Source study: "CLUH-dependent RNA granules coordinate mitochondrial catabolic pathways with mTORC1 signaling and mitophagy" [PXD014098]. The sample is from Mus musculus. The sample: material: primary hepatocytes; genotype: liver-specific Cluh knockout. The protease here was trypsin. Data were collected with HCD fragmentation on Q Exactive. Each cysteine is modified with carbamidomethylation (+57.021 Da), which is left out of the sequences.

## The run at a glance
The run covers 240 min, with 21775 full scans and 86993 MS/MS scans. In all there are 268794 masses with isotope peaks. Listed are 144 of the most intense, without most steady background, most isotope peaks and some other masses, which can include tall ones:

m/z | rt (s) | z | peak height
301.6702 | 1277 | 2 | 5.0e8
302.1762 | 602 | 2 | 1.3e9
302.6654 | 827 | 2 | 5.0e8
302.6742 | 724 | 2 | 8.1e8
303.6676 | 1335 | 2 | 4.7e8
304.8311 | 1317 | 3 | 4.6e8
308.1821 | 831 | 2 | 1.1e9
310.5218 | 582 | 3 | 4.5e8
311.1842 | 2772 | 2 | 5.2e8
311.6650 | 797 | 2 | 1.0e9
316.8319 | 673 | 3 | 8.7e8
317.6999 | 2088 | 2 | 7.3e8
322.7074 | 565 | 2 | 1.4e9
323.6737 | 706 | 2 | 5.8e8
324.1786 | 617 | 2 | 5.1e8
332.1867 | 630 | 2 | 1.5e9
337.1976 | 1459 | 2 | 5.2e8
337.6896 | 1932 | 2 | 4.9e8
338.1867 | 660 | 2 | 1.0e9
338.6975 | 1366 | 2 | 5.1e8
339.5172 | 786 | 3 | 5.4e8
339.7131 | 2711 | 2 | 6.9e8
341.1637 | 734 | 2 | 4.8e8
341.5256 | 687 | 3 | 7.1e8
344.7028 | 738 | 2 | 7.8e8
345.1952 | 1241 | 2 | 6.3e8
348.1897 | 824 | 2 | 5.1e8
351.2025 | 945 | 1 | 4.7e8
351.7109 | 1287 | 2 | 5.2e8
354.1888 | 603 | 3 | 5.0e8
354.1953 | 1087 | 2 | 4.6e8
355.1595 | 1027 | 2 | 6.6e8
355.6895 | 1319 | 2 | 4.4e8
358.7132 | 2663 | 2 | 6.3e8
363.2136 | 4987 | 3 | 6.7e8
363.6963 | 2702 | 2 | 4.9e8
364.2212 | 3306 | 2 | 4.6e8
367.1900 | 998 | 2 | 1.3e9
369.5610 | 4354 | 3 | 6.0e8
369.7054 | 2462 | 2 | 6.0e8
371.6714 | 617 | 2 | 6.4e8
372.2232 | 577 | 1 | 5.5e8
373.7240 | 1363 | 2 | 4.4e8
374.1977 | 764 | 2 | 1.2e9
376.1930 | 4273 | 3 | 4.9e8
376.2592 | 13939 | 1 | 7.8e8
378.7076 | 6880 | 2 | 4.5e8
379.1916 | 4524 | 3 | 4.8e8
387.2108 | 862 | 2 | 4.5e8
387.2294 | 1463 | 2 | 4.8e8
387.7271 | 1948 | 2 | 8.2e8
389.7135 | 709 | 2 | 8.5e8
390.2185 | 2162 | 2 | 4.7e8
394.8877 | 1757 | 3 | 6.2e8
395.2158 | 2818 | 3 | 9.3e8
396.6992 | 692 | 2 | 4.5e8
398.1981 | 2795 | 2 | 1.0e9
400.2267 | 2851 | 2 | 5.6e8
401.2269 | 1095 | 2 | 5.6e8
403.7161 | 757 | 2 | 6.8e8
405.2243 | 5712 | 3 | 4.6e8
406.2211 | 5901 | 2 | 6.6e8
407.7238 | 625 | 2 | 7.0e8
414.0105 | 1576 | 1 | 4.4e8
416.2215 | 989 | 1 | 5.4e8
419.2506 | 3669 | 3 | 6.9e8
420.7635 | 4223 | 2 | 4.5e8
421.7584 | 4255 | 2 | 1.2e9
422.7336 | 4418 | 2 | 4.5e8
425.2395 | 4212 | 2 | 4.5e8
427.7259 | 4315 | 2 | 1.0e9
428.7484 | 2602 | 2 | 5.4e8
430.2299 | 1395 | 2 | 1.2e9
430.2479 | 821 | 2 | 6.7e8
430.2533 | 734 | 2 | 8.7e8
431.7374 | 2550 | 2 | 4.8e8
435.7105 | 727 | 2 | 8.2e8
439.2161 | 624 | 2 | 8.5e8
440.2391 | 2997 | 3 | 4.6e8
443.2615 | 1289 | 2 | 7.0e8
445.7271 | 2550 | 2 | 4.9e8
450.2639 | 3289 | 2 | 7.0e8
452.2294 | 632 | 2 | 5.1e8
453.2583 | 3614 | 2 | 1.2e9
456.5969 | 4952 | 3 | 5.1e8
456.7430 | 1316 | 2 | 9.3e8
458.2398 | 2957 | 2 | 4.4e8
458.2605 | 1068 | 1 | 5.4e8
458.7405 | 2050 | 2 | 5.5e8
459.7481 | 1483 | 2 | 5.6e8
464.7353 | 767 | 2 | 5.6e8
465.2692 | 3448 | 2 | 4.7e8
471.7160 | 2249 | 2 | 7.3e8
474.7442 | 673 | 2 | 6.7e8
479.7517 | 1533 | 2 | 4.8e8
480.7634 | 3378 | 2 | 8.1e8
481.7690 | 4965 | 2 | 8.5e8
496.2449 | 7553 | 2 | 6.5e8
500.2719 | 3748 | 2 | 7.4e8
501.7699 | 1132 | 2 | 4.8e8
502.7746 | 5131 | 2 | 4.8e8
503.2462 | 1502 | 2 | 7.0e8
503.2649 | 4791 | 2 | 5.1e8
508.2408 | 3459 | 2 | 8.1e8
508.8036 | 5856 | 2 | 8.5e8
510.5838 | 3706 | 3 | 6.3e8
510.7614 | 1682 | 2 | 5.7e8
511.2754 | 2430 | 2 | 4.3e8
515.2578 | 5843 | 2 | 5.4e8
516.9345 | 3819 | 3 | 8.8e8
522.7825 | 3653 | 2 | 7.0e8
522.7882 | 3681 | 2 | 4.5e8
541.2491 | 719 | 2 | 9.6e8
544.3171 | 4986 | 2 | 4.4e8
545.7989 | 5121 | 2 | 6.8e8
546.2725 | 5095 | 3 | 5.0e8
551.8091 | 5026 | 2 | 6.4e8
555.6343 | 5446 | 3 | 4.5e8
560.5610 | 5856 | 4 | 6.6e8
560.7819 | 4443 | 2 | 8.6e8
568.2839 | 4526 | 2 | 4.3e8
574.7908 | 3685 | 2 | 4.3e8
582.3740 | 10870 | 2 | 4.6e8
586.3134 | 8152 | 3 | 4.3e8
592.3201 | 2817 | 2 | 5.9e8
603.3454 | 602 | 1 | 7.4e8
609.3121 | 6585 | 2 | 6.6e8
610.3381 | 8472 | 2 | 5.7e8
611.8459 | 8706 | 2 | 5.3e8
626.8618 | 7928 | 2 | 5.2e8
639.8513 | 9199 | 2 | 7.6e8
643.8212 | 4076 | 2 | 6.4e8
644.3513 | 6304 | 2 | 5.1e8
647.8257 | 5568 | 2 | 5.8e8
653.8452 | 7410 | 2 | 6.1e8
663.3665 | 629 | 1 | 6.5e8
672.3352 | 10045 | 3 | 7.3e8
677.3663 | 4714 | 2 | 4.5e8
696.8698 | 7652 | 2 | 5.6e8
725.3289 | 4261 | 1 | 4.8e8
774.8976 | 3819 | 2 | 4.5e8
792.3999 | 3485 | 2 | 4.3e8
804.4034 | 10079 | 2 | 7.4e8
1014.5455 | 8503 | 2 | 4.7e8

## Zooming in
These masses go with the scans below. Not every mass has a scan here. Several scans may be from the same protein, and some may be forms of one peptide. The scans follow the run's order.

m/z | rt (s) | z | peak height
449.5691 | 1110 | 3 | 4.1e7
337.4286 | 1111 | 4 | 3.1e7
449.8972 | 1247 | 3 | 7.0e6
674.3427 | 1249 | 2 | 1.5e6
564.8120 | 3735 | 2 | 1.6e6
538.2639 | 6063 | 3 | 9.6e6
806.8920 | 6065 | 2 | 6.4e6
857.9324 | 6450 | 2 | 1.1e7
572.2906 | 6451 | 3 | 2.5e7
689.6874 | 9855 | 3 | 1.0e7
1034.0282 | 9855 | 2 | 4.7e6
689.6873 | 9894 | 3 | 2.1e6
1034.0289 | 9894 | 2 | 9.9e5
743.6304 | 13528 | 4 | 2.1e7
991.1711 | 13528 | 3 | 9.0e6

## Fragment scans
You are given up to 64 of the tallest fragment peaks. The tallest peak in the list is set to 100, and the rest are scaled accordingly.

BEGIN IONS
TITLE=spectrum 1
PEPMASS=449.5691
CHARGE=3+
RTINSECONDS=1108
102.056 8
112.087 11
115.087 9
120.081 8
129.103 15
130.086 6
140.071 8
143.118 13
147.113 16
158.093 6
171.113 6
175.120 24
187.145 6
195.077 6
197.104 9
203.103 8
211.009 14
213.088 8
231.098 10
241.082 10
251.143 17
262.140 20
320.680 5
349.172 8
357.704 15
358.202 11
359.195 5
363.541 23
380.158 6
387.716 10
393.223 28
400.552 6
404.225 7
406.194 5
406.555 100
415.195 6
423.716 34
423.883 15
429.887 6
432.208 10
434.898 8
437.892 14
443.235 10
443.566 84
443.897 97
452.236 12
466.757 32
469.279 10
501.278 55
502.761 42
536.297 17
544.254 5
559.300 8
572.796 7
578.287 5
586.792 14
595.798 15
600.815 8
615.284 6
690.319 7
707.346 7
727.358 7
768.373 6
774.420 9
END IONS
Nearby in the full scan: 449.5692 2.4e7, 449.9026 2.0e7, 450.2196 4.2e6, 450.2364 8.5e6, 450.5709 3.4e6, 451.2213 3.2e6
Fragment annotation: 175.120 -> y1 +R; 404.225 -> y3 +TQ; 501.278 -> y4 +P; 251.143 -> y4++; 357.704 -> y6++ +GR; 393.223 -> y7++ +A; 466.757 -> y8++ +F; 363.541 -> y9+++ +R; 406.555 -> y10+++ +E; 415.195 -> b3 +EER; 690.319 -> b6 +FAG; 423.716 -> b7++ +R; 586.792 -> b10++ +PTQ; 158.093 -> y1-NH3; 320.680 -> y5-NH3++; 536.297 -> y9-NH3++; 600.815 -> y10-NH3++; 241.082 -> b2-H2O; 544.254 -> b4-H2O; 615.284 -> b5-H2O; 578.287 -> b10-NH3++; 102.056 -> a1; 231.098 -> a2; 443.566 -> parent-H2O+++; 443.897 -> parent-NH3+++; 112.087 -> imm R-NH3; 120.081 -> imm F
Potential peptides:
#1 EERFAGRPTQR, 99%

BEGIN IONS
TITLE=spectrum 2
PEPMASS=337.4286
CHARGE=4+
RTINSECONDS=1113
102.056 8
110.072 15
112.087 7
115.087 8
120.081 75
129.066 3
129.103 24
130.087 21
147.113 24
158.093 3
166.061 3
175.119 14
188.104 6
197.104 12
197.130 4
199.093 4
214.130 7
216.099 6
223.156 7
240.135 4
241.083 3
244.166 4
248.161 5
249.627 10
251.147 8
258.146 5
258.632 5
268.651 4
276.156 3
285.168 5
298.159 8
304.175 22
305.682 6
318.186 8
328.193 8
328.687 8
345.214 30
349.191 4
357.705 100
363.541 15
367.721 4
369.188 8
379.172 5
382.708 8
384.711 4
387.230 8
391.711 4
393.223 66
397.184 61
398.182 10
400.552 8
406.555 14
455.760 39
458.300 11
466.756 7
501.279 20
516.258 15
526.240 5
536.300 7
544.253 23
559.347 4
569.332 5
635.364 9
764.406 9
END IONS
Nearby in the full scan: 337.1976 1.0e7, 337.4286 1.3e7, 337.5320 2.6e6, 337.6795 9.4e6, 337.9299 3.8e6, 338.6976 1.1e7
The same neutral mass as scan 1, at another charge and at about the same time. The peaks in common include scan 1's y1, y4, y6++, y7++, y8++, y9+++ and y10+++.
Fragment annotation: 175.119 -> y1 +R; 501.279 -> y4 +PTQ; 357.705 -> y6++ +GR; 393.223 -> y7++ +A; 466.756 -> y8++ +F; 363.541 -> y9+++ +R; 406.555 -> y10+++ +E; 158.093 -> y1-NH3; 285.168 -> y2-H2O; 349.191 -> y6-NH3++; 384.711 -> y7-NH3++; 536.300 -> y9-NH3++; 241.083 -> b2-H2O; 397.184 -> b3-H2O; 199.093 -> b3-H2O++; 544.253 -> b4-H2O; 102.056 -> a1; 129.066 -> int AG; 214.130 -> int GR; 304.175 -> int RF; 112.087 -> imm R-NH3; 120.081 -> imm F
Potential peptides:
#1 EERFAGRPTQR, 99%

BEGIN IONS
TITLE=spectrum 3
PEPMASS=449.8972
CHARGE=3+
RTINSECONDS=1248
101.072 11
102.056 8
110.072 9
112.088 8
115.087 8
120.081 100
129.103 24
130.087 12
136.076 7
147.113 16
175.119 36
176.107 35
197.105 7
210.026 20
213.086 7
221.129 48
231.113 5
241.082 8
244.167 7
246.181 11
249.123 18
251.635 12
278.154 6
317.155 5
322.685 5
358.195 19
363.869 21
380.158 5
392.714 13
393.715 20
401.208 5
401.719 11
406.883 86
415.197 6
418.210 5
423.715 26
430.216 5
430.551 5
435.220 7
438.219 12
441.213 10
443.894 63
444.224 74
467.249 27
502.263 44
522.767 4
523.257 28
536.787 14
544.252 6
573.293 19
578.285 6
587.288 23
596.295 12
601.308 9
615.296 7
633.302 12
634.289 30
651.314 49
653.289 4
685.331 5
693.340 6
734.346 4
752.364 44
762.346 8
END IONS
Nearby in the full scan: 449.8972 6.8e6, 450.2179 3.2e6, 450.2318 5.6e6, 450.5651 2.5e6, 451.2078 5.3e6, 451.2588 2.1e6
Relative to scan 1, this peptide measures about 0.98 Da heavier. Recurring here: that scan's b3, b7++ and y1. Moved by the same mass, divided by the ion's charge: that scan's b10++ to 587.288, y4 to 502.263, y4++ to 251.635, y6++ to 358.195, y7++ to 393.715.
Fragment annotation: 175.119 -> y1 +R; 502.263 -> y4 +PTQ(+0.98); 251.635 -> y4++; 358.195 -> y6++ +GR; 393.715 -> y7++ +A; 467.249 -> y8++ +F; 363.869 -> y9+++ +R; 406.883 -> y10+++ +E; 415.197 -> b3 +EER; 633.302 -> b5 +FA; 317.155 -> b5++; 423.715 -> b7++ +GR; 522.767 -> b9++ +PT; 587.288 -> b10++ +Q(+0.98); 536.787 -> y9-NH3++; 601.308 -> y10-NH3++; 241.082 -> b2-H2O; 544.252 -> b4-H2O; 615.296 -> b5-H2O; 578.285 -> b10-H2O++; 102.056 -> a1; 443.894 -> parent-H2O+++; 444.224 -> parent-NH3+++; 112.088 -> imm R-NH3; 120.081 -> imm F
Potential peptides:
#1 EERFAGRPTQ(+0.98)R, 95%

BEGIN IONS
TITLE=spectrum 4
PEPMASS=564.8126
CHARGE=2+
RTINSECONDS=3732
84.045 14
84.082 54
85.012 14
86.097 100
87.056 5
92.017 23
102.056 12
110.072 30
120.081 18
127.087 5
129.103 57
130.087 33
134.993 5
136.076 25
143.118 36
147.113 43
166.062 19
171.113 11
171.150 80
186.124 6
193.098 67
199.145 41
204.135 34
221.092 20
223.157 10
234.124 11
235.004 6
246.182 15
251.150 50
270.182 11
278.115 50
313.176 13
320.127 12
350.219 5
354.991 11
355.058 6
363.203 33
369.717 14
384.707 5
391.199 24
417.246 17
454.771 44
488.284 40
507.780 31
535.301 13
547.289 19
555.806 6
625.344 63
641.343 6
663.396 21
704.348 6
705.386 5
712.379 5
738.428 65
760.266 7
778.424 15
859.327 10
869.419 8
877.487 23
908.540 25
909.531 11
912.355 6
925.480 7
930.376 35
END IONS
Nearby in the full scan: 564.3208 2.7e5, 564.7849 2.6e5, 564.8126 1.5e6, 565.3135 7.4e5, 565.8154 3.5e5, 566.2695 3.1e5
Fragment annotation: 147.113 -> y1 +K; 204.135 -> y2 +G; 417.246 -> y5 +GGV; 488.284 -> y6 +A; 625.344 -> y7 +H; 313.176 -> y7++; 738.428 -> y8 +I; 369.717 -> y8++; 908.540 -> y10 +GI; 454.771 -> y10++; 221.092 -> b2 +GY; 278.115 -> b3 +G; 391.199 -> b4 +I; 641.343 -> b6 +IH; 712.379 -> b7 +A; 129.103 -> y1-H2O; 130.087 -> y1-NH3; 186.124 -> y2-H2O; 193.098 -> a2; 363.203 -> a4; 555.806 -> parent-H2O++; 143.118 -> int GI-CO; 171.113 -> int GI; 223.157 -> int IH-CO; 251.150 -> int IH; 84.082 -> imm K-NH3; 86.097 -> imm L/I; 110.072 -> imm H; 136.076 -> imm Y
Potential peptides:
#1 GYGIIHAGGVGK, 99%

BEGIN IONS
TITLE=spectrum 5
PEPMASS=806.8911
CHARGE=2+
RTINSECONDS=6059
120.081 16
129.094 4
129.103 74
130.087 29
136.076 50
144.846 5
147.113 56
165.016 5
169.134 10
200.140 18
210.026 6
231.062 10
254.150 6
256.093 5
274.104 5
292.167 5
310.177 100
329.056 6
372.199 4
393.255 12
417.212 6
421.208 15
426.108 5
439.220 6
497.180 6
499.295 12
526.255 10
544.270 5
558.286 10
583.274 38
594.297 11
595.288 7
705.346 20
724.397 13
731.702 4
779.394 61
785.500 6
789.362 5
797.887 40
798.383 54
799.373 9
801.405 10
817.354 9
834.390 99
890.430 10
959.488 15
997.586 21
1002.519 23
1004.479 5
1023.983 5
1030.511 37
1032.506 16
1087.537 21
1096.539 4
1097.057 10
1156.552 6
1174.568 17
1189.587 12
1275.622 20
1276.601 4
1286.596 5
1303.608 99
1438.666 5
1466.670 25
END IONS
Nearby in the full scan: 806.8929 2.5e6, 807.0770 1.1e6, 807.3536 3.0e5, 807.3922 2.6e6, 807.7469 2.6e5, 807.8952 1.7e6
Fragment annotation: 147.113 -> y1 +K; 310.177 -> y2 +Y; 439.220 -> y3 +E; 526.255 -> y4 +S; 583.274 -> y5 +G; 779.394 -> y7 +PV; 372.199 -> b3 +RTN; 705.346 -> b5 +WF; 834.390 -> b6 +E; 1030.511 -> b8 +PV; 1087.537 -> b9 +G; 544.270 -> b9++; 1174.568 -> b10 +S; 1303.608 -> b11 +E; 1466.670 -> b12 +Y; 129.103 -> y1-H2O; 130.087 -> y1-NH3; 292.167 -> y2-H2O; 421.208 -> y3-H2O; 890.430 -> y8-H2O; 1438.666 -> y12-H2O; 1156.552 -> b10-H2O; 1002.519 -> a8; 1275.622 -> a11; 797.887 -> parent-H2O++; 798.383 -> parent-NH3++; 254.150 -> int PVG; 256.093 -> int GSE-H2O; 274.104 -> int GSE; 120.081 -> imm F; 136.076 -> imm Y
Potential peptides:
#1 RTNWFEPVGSEYK, 99%

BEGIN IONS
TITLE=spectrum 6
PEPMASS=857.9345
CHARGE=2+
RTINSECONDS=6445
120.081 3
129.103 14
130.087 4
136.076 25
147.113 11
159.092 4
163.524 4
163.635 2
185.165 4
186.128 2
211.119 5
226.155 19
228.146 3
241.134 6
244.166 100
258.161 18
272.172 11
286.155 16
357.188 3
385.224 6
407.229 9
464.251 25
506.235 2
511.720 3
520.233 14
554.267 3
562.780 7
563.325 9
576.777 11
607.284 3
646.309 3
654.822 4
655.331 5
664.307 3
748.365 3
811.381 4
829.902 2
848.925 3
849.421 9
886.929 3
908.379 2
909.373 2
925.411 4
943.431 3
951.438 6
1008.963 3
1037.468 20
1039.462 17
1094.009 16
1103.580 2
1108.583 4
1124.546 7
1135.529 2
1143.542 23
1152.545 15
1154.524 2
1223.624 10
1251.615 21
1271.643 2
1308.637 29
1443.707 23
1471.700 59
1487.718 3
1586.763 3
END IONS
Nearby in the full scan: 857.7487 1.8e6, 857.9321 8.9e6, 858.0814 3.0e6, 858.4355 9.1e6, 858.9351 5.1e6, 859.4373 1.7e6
Fragment annotation: 147.113 -> y1 +K; 244.166 -> y2 +P; 407.229 -> y3 +Y; 464.251 -> y4 +G; 563.325 -> y5 +V; 1108.583 -> y10; 1271.643 -> y11 +Y; 1487.718 -> y13 +ES; 228.146 -> b2 +AR; 357.188 -> b3 +E; 607.284 -> b5 +SY; 664.307 -> b6 +G; 811.381 -> b7 +F; 925.411 -> b8 +N; 1039.462 -> b9 +N; 520.233 -> b9++; 1152.545 -> b10 +I; 576.777 -> b10++; 1251.615 -> b11 +V; 1308.637 -> b12 +G; 654.822 -> b12++; 1471.700 -> b13 +Y; 129.103 -> y1-H2O; 130.087 -> y1-NH3; 226.155 -> y2-H2O; 211.119 -> b2-NH3; 511.720 -> b9-NH3++; 646.309 -> b12-NH3++; 1124.546 -> a10; 1223.624 -> a11; 1443.707 -> a13; 848.925 -> parent-H2O++; 849.421 -> parent-NH3++; 120.081 -> imm F; 136.076 -> imm Y
Potential peptides:
#1 ARESYGFNNIVGYPK, 99%

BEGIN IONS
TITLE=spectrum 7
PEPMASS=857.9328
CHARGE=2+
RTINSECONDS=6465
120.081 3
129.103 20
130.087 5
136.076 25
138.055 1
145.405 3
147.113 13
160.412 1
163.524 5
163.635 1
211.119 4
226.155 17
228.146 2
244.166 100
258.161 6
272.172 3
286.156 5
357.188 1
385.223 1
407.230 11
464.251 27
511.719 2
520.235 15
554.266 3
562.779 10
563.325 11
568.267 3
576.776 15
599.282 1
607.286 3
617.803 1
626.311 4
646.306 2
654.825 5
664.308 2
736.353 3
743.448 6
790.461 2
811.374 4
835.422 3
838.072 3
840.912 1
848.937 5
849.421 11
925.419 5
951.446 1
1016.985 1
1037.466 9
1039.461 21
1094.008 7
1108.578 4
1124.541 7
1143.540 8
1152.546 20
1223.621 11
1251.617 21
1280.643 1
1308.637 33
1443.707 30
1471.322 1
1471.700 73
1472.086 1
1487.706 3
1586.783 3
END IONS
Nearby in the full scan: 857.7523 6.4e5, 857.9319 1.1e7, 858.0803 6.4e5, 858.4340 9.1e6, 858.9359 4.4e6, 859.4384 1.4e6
The same precursor as scan 6 and at about the same time. The peaks in common include that scan's b12++, b13, y1, y2, y3, y4, y5 and y10.
Fragment annotation: 147.113 -> y1 +K; 244.166 -> y2 +P; 407.230 -> y3 +Y; 464.251 -> y4 +G; 563.325 -> y5 +V; 1108.578 -> y10; 228.146 -> b2 +AR; 357.188 -> b3 +E; 607.286 -> b5 +SY; 664.308 -> b6 +G; 811.374 -> b7 +F; 925.419 -> b8 +N; 1039.461 -> b9 +N; 520.235 -> b9++; 1152.546 -> b10 +I; 576.776 -> b10++; 1251.617 -> b11 +V; 626.311 -> b11++; 1308.637 -> b12 +G; 654.825 -> b12++; 1471.700 -> b13 +Y; 736.353 -> b13++; 129.103 -> y1-H2O; 130.087 -> y1-NH3; 226.155 -> y2-H2O; 211.119 -> b2-NH3; 511.719 -> b9-NH3++; 568.267 -> b10-NH3++; 617.803 -> b11-NH3++; 1223.621 -> a11; 1280.643 -> a12; 1443.707 -> a13; 849.421 -> parent-NH3++; 120.081 -> imm F; 136.076 -> imm Y
Potential peptides:
#1 ARESYGFNNIVGYPK, 99%

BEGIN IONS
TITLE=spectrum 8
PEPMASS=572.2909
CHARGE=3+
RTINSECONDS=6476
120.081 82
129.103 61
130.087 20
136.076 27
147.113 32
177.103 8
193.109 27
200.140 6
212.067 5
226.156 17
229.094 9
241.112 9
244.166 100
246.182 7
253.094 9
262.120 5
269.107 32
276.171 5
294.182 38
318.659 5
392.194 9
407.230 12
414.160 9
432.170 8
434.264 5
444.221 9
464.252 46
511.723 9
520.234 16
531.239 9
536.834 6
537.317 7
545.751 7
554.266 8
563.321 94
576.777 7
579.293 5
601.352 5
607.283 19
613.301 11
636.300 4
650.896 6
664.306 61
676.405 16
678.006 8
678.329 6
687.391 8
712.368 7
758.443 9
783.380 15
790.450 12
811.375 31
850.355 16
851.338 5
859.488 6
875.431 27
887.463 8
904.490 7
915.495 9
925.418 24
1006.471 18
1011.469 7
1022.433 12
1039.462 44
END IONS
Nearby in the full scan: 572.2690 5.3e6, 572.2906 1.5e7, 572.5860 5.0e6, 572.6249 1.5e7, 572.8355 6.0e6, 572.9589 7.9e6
The same neutral mass as scan 7, at another charge and at about the same time. The peaks in common include that scan's b9, b9++, b10++, y1, y2, y3, y4 and y5.
Fragment annotation: 147.113 -> y1 +K; 244.166 -> y2 +P; 407.230 -> y3 +Y; 464.252 -> y4 +G; 563.321 -> y5 +V; 676.405 -> y6 +I; 790.450 -> y7 +N; 904.490 -> y8 +N; 444.221 -> b4; 607.283 -> b5 +Y; 664.306 -> b6 +G; 811.375 -> b7 +F; 925.418 -> b8 +N; 1039.462 -> b9 +N; 520.234 -> b9++; 576.777 -> b10++ +I; 129.103 -> y1-H2O; 130.087 -> y1-NH3; 226.156 -> y2-H2O; 887.463 -> y8-NH3; 1022.433 -> b9-NH3; 511.723 -> b9-NH3++; 579.293 -> a5; 783.380 -> a7; 1011.469 -> a9; 229.094 -> int NN; 262.120 -> int FN; 120.081 -> imm F; 136.076 -> imm Y
Potential peptides:
#1 ARESYGFNNIVGYPK, 99%

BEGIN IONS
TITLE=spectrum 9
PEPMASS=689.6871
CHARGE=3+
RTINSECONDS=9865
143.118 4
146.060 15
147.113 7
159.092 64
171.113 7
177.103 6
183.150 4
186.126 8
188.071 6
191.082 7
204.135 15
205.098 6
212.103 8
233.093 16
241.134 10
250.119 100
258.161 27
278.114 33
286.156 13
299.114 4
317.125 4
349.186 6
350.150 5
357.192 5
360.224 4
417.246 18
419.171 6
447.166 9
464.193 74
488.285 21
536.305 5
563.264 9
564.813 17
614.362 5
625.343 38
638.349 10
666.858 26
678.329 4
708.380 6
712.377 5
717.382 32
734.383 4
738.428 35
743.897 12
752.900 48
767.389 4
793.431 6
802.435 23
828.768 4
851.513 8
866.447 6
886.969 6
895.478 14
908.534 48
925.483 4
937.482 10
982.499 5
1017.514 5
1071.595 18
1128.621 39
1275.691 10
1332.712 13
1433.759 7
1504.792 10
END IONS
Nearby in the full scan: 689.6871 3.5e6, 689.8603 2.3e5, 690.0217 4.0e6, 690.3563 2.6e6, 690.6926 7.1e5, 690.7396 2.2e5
Compared with scan 4, the neutral mass is about 938.43 Da heavier. Recurring here: scan 4's y1, y2, y5, y6, y7, y8 and y10.
Fragment annotation: 147.113 -> y1 +K; 204.135 -> y2 +G; 360.224 -> y4 +GV; 417.246 -> y5 +G; 488.285 -> y6 +A; 625.343 -> y7 +H; 738.428 -> y8 +I; 851.513 -> y9 +I; 908.534 -> y10 +G; 1071.595 -> y11 +Y; 536.305 -> y11++; 1128.621 -> y12 +G; 564.813 -> y12++; 1275.691 -> y13 +F; 638.349 -> y13++; 1332.712 -> y14 +G; 666.858 -> y14++; 1433.759 -> y15 +T; 717.382 -> y15++; 1504.792 -> y16 +A; 752.900 -> y16++; 802.435 -> y17++ +V; 895.478 -> y18++ +W; 278.114 -> b2 +NY; 464.193 -> b3 +W; 563.264 -> b4 +V; 186.126 -> y2-H2O; 708.380 -> y15-H2O++; 743.897 -> y16-H2O++; 793.431 -> y17-H2O++; 886.969 -> y18-NH3++; 447.166 -> b3-NH3; 250.119 -> a2; 143.118 -> int VA-CO; 171.113 -> int VA; 177.103 -> int GF-CO; 205.098 -> int GF; 258.161 -> int WV-CO; 286.156 -> int WV; 350.150 -> int YW; 357.192 -> int WVA; 159.092 -> imm W
Potential peptides:
#1 NYWVATGFGYGIIHAGGVGK, 99%

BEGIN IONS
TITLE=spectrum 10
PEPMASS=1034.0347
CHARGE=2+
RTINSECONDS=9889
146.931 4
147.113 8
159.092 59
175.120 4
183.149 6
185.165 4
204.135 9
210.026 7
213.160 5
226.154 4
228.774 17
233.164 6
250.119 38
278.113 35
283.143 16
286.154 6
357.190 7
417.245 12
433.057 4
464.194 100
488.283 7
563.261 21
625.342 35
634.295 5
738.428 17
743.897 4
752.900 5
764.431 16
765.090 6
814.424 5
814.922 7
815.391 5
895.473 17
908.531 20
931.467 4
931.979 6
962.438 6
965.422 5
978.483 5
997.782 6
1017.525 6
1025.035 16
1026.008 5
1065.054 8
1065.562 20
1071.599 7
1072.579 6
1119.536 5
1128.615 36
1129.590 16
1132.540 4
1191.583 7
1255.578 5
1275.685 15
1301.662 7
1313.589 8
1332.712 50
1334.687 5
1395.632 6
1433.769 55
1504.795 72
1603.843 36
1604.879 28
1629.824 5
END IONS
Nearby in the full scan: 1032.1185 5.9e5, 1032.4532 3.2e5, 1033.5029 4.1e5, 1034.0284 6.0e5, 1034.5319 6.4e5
The same neutral mass as scan 9, in a different charge state and at about the same time. Recurring here: that scan's y10, y11, y12, y13, y14, y16, y16++ and y18++.
Fragment annotation: 147.113 -> y1 +K; 204.135 -> y2 +G; 417.245 -> y5 +GGV; 488.283 -> y6 +A; 625.342 -> y7 +H; 738.428 -> y8 +I; 908.531 -> y10 +GI; 1071.599 -> y11 +Y; 1128.615 -> y12 +G; 1275.685 -> y13 +F; 1332.712 -> y14 +G; 1504.795 -> y16 +AT; 752.900 -> y16++; 895.473 -> y18++ +WV; 278.113 -> b2 +NY; 464.194 -> b3 +W; 563.261 -> b4 +V; 634.295 -> b5 +A; 743.897 -> y16-H2O++; 250.119 -> a2; 286.154 -> int WV; 357.190 -> int WVA; 159.092 -> imm W
Potential peptides:
#1 NYWVATGFGYGIIHAGGVGK, 90%

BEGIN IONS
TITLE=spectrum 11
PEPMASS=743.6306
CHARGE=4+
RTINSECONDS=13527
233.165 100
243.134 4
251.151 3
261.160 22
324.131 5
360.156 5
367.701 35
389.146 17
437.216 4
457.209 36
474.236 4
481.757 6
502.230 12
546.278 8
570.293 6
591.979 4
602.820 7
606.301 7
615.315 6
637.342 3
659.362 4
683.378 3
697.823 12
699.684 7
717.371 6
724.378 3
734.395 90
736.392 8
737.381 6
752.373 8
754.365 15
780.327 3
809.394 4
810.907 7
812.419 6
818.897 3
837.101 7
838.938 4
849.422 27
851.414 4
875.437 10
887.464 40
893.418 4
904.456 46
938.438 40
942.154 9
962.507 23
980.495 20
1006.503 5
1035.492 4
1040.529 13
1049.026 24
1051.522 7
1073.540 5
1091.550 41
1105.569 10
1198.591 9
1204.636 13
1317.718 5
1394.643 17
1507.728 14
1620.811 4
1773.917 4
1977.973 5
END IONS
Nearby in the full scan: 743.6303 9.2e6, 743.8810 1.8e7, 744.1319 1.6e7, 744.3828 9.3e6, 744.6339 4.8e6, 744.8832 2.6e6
Fragment annotation: 637.342 -> y5; 734.395 -> y6 +P; 367.701 -> y6++; 849.422 -> y7 +D; 962.507 -> y8 +L; 481.757 -> y8++; 1091.550 -> y9 +E; 546.278 -> y9++; 1204.636 -> y10 +I; 602.820 -> y10++; 1317.718 -> y11 +L; 659.362 -> y11++; 838.938 -> y14++ +PFD; 1773.917 -> y15 +P; 887.464 -> y15++; 591.979 -> y15+++; 980.495 -> y17++ +GE; 1049.026 -> y18++ +H; 699.684 -> y18+++; 1105.569 -> y19++ +L; 737.381 -> y19+++; 837.101 -> y21+++ +WI; 875.437 -> y22+++ +D; 904.456 -> y23+++ +S; 942.154 -> y24+++ +L; 261.160 -> b2 +FL; 1198.591 -> b10; 717.371 -> y6-NH3; 1073.540 -> y9-H2O; 818.897 -> b14-H2O++; 233.165 -> a2; 243.134 -> int IE; 251.151 -> int LH; 324.131 -> int HGE; 360.156 -> int PFD; 389.146 -> int SDW; 437.216 -> int LHGE; 457.209 -> int PPFD; 502.230 -> int LSDW; 570.293 -> int PPFDL; 683.378 -> int PPFDLI
Potential peptides:
#1 FLSDWILHGEPPFDLIELDPNRYGK, 99%

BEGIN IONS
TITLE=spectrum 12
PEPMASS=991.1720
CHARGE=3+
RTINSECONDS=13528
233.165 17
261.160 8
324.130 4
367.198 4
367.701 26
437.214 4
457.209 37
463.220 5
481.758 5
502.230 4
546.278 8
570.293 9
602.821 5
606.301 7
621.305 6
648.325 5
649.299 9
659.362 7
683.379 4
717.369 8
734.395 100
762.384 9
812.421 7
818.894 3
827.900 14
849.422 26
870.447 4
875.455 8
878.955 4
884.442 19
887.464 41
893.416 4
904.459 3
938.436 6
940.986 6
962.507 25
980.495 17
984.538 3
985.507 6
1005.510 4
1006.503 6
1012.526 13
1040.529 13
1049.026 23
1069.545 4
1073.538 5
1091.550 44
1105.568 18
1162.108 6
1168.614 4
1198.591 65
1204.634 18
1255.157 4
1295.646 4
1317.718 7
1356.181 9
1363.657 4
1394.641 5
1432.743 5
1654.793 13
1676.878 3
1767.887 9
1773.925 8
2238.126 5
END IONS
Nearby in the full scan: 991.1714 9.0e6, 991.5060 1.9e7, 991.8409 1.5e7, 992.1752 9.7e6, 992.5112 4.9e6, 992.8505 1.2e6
Same neutral mass as scan 11, in a different charge state and at about the same time. Shared peaks include scan 11's y11, y11++, y15, y15++, y17++, y18++, y19++ and y23+++.
Fragment annotation: 367.198 -> y3 +YGK; 734.395 -> y6 +PNR; 367.701 -> y6++; 849.422 -> y7 +D; 962.507 -> y8 +L; 481.758 -> y8++; 1091.550 -> y9 +E; 546.278 -> y9++; 1204.634 -> y10 +I; 602.821 -> y10++; 1317.718 -> y11 +L; 659.362 -> y11++; 1432.743 -> y12 +D; 1676.878 -> y14 +PF; 1773.925 -> y15 +P; 887.464 -> y15++; 980.495 -> y17++ +GE; 1049.026 -> y18++ +H; 1105.568 -> y19++ +L; 1162.108 -> y20++ +I; 1255.157 -> y21++ +W; 1356.181 -> y23++ +SD; 904.459 -> y23+++; 261.160 -> b2 +FL; 463.220 -> b4 +SD; 649.299 -> b5 +W; 762.384 -> b6 +I; 1012.526 -> b8 +LH; 1069.545 -> b9 +G; 1198.591 -> b10 +E; 1295.646 -> b11 +P; 648.325 -> b11++; 1654.793 -> b14 +PFD; 827.900 -> b14++; 1767.887 -> b15 +L; 884.442 -> b15++; 940.986 -> b16++ +I; 1005.510 -> b17++ +E; 2238.126 -> b19 +LD; 717.369 -> y6-NH3; 1073.538 -> y9-H2O; 878.955 -> y15-NH3++; 818.894 -> b14-H2O++; 233.165 -> a2; 621.305 -> a5; 984.538 -> a8; 324.130 -> int HGE; 437.214 -> int LHGE; 457.209 -> int PPFD; 502.230 -> int LSDW; 570.293 -> int PPFDL; 683.379 -> int PPFDLI
Potential peptides:
#1 FLSDWILHGEPPFDLIELDPNRYGK, 99%

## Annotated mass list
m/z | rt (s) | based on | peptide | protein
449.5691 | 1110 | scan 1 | EERFAGRPTQR | Dmgdh
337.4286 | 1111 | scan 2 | EERFAGRPTQR | Dmgdh
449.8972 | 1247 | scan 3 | EERFAGRPTQ(+0.98)R | Dmgdh
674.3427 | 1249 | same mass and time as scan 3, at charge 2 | EERFAGRPTQ(+0.98)R | Dmgdh
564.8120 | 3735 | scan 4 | GYGIIHAGGVGK | Dmgdh
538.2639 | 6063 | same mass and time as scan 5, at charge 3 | RTNWFEPVGSEYK | Dmgdh
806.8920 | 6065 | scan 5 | RTNWFEPVGSEYK | Dmgdh
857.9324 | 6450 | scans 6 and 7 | ARESYGFNNIVGYPK | Dmgdh
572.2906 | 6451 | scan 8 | ARESYGFNNIVGYPK | Dmgdh
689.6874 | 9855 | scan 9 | NYWVATGFGYGIIHAGGVGK | Dmgdh
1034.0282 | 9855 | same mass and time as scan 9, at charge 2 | NYWVATGFGYGIIHAGGVGK | Dmgdh
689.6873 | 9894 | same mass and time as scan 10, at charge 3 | NYWVATGFGYGIIHAGGVGK | Dmgdh
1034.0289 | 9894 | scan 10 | NYWVATGFGYGIIHAGGVGK | Dmgdh
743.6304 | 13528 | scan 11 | FLSDWILHGEPPFDLIELDPNRYGK | Dmgdh
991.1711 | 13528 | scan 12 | FLSDWILHGEPPFDLIELDPNRYGK | Dmgdh

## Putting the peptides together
- Scans 1, 2, 3, 4, 5, 6, 7, 8, 9, 10, 11 and 12: 6 peptides of Dimethylglycine dehydrogenase, mitochondrial (Dmgdh, Q9DBT9). These scans cover residues 383-427, 438-463 and 504-516 of its 869 residues.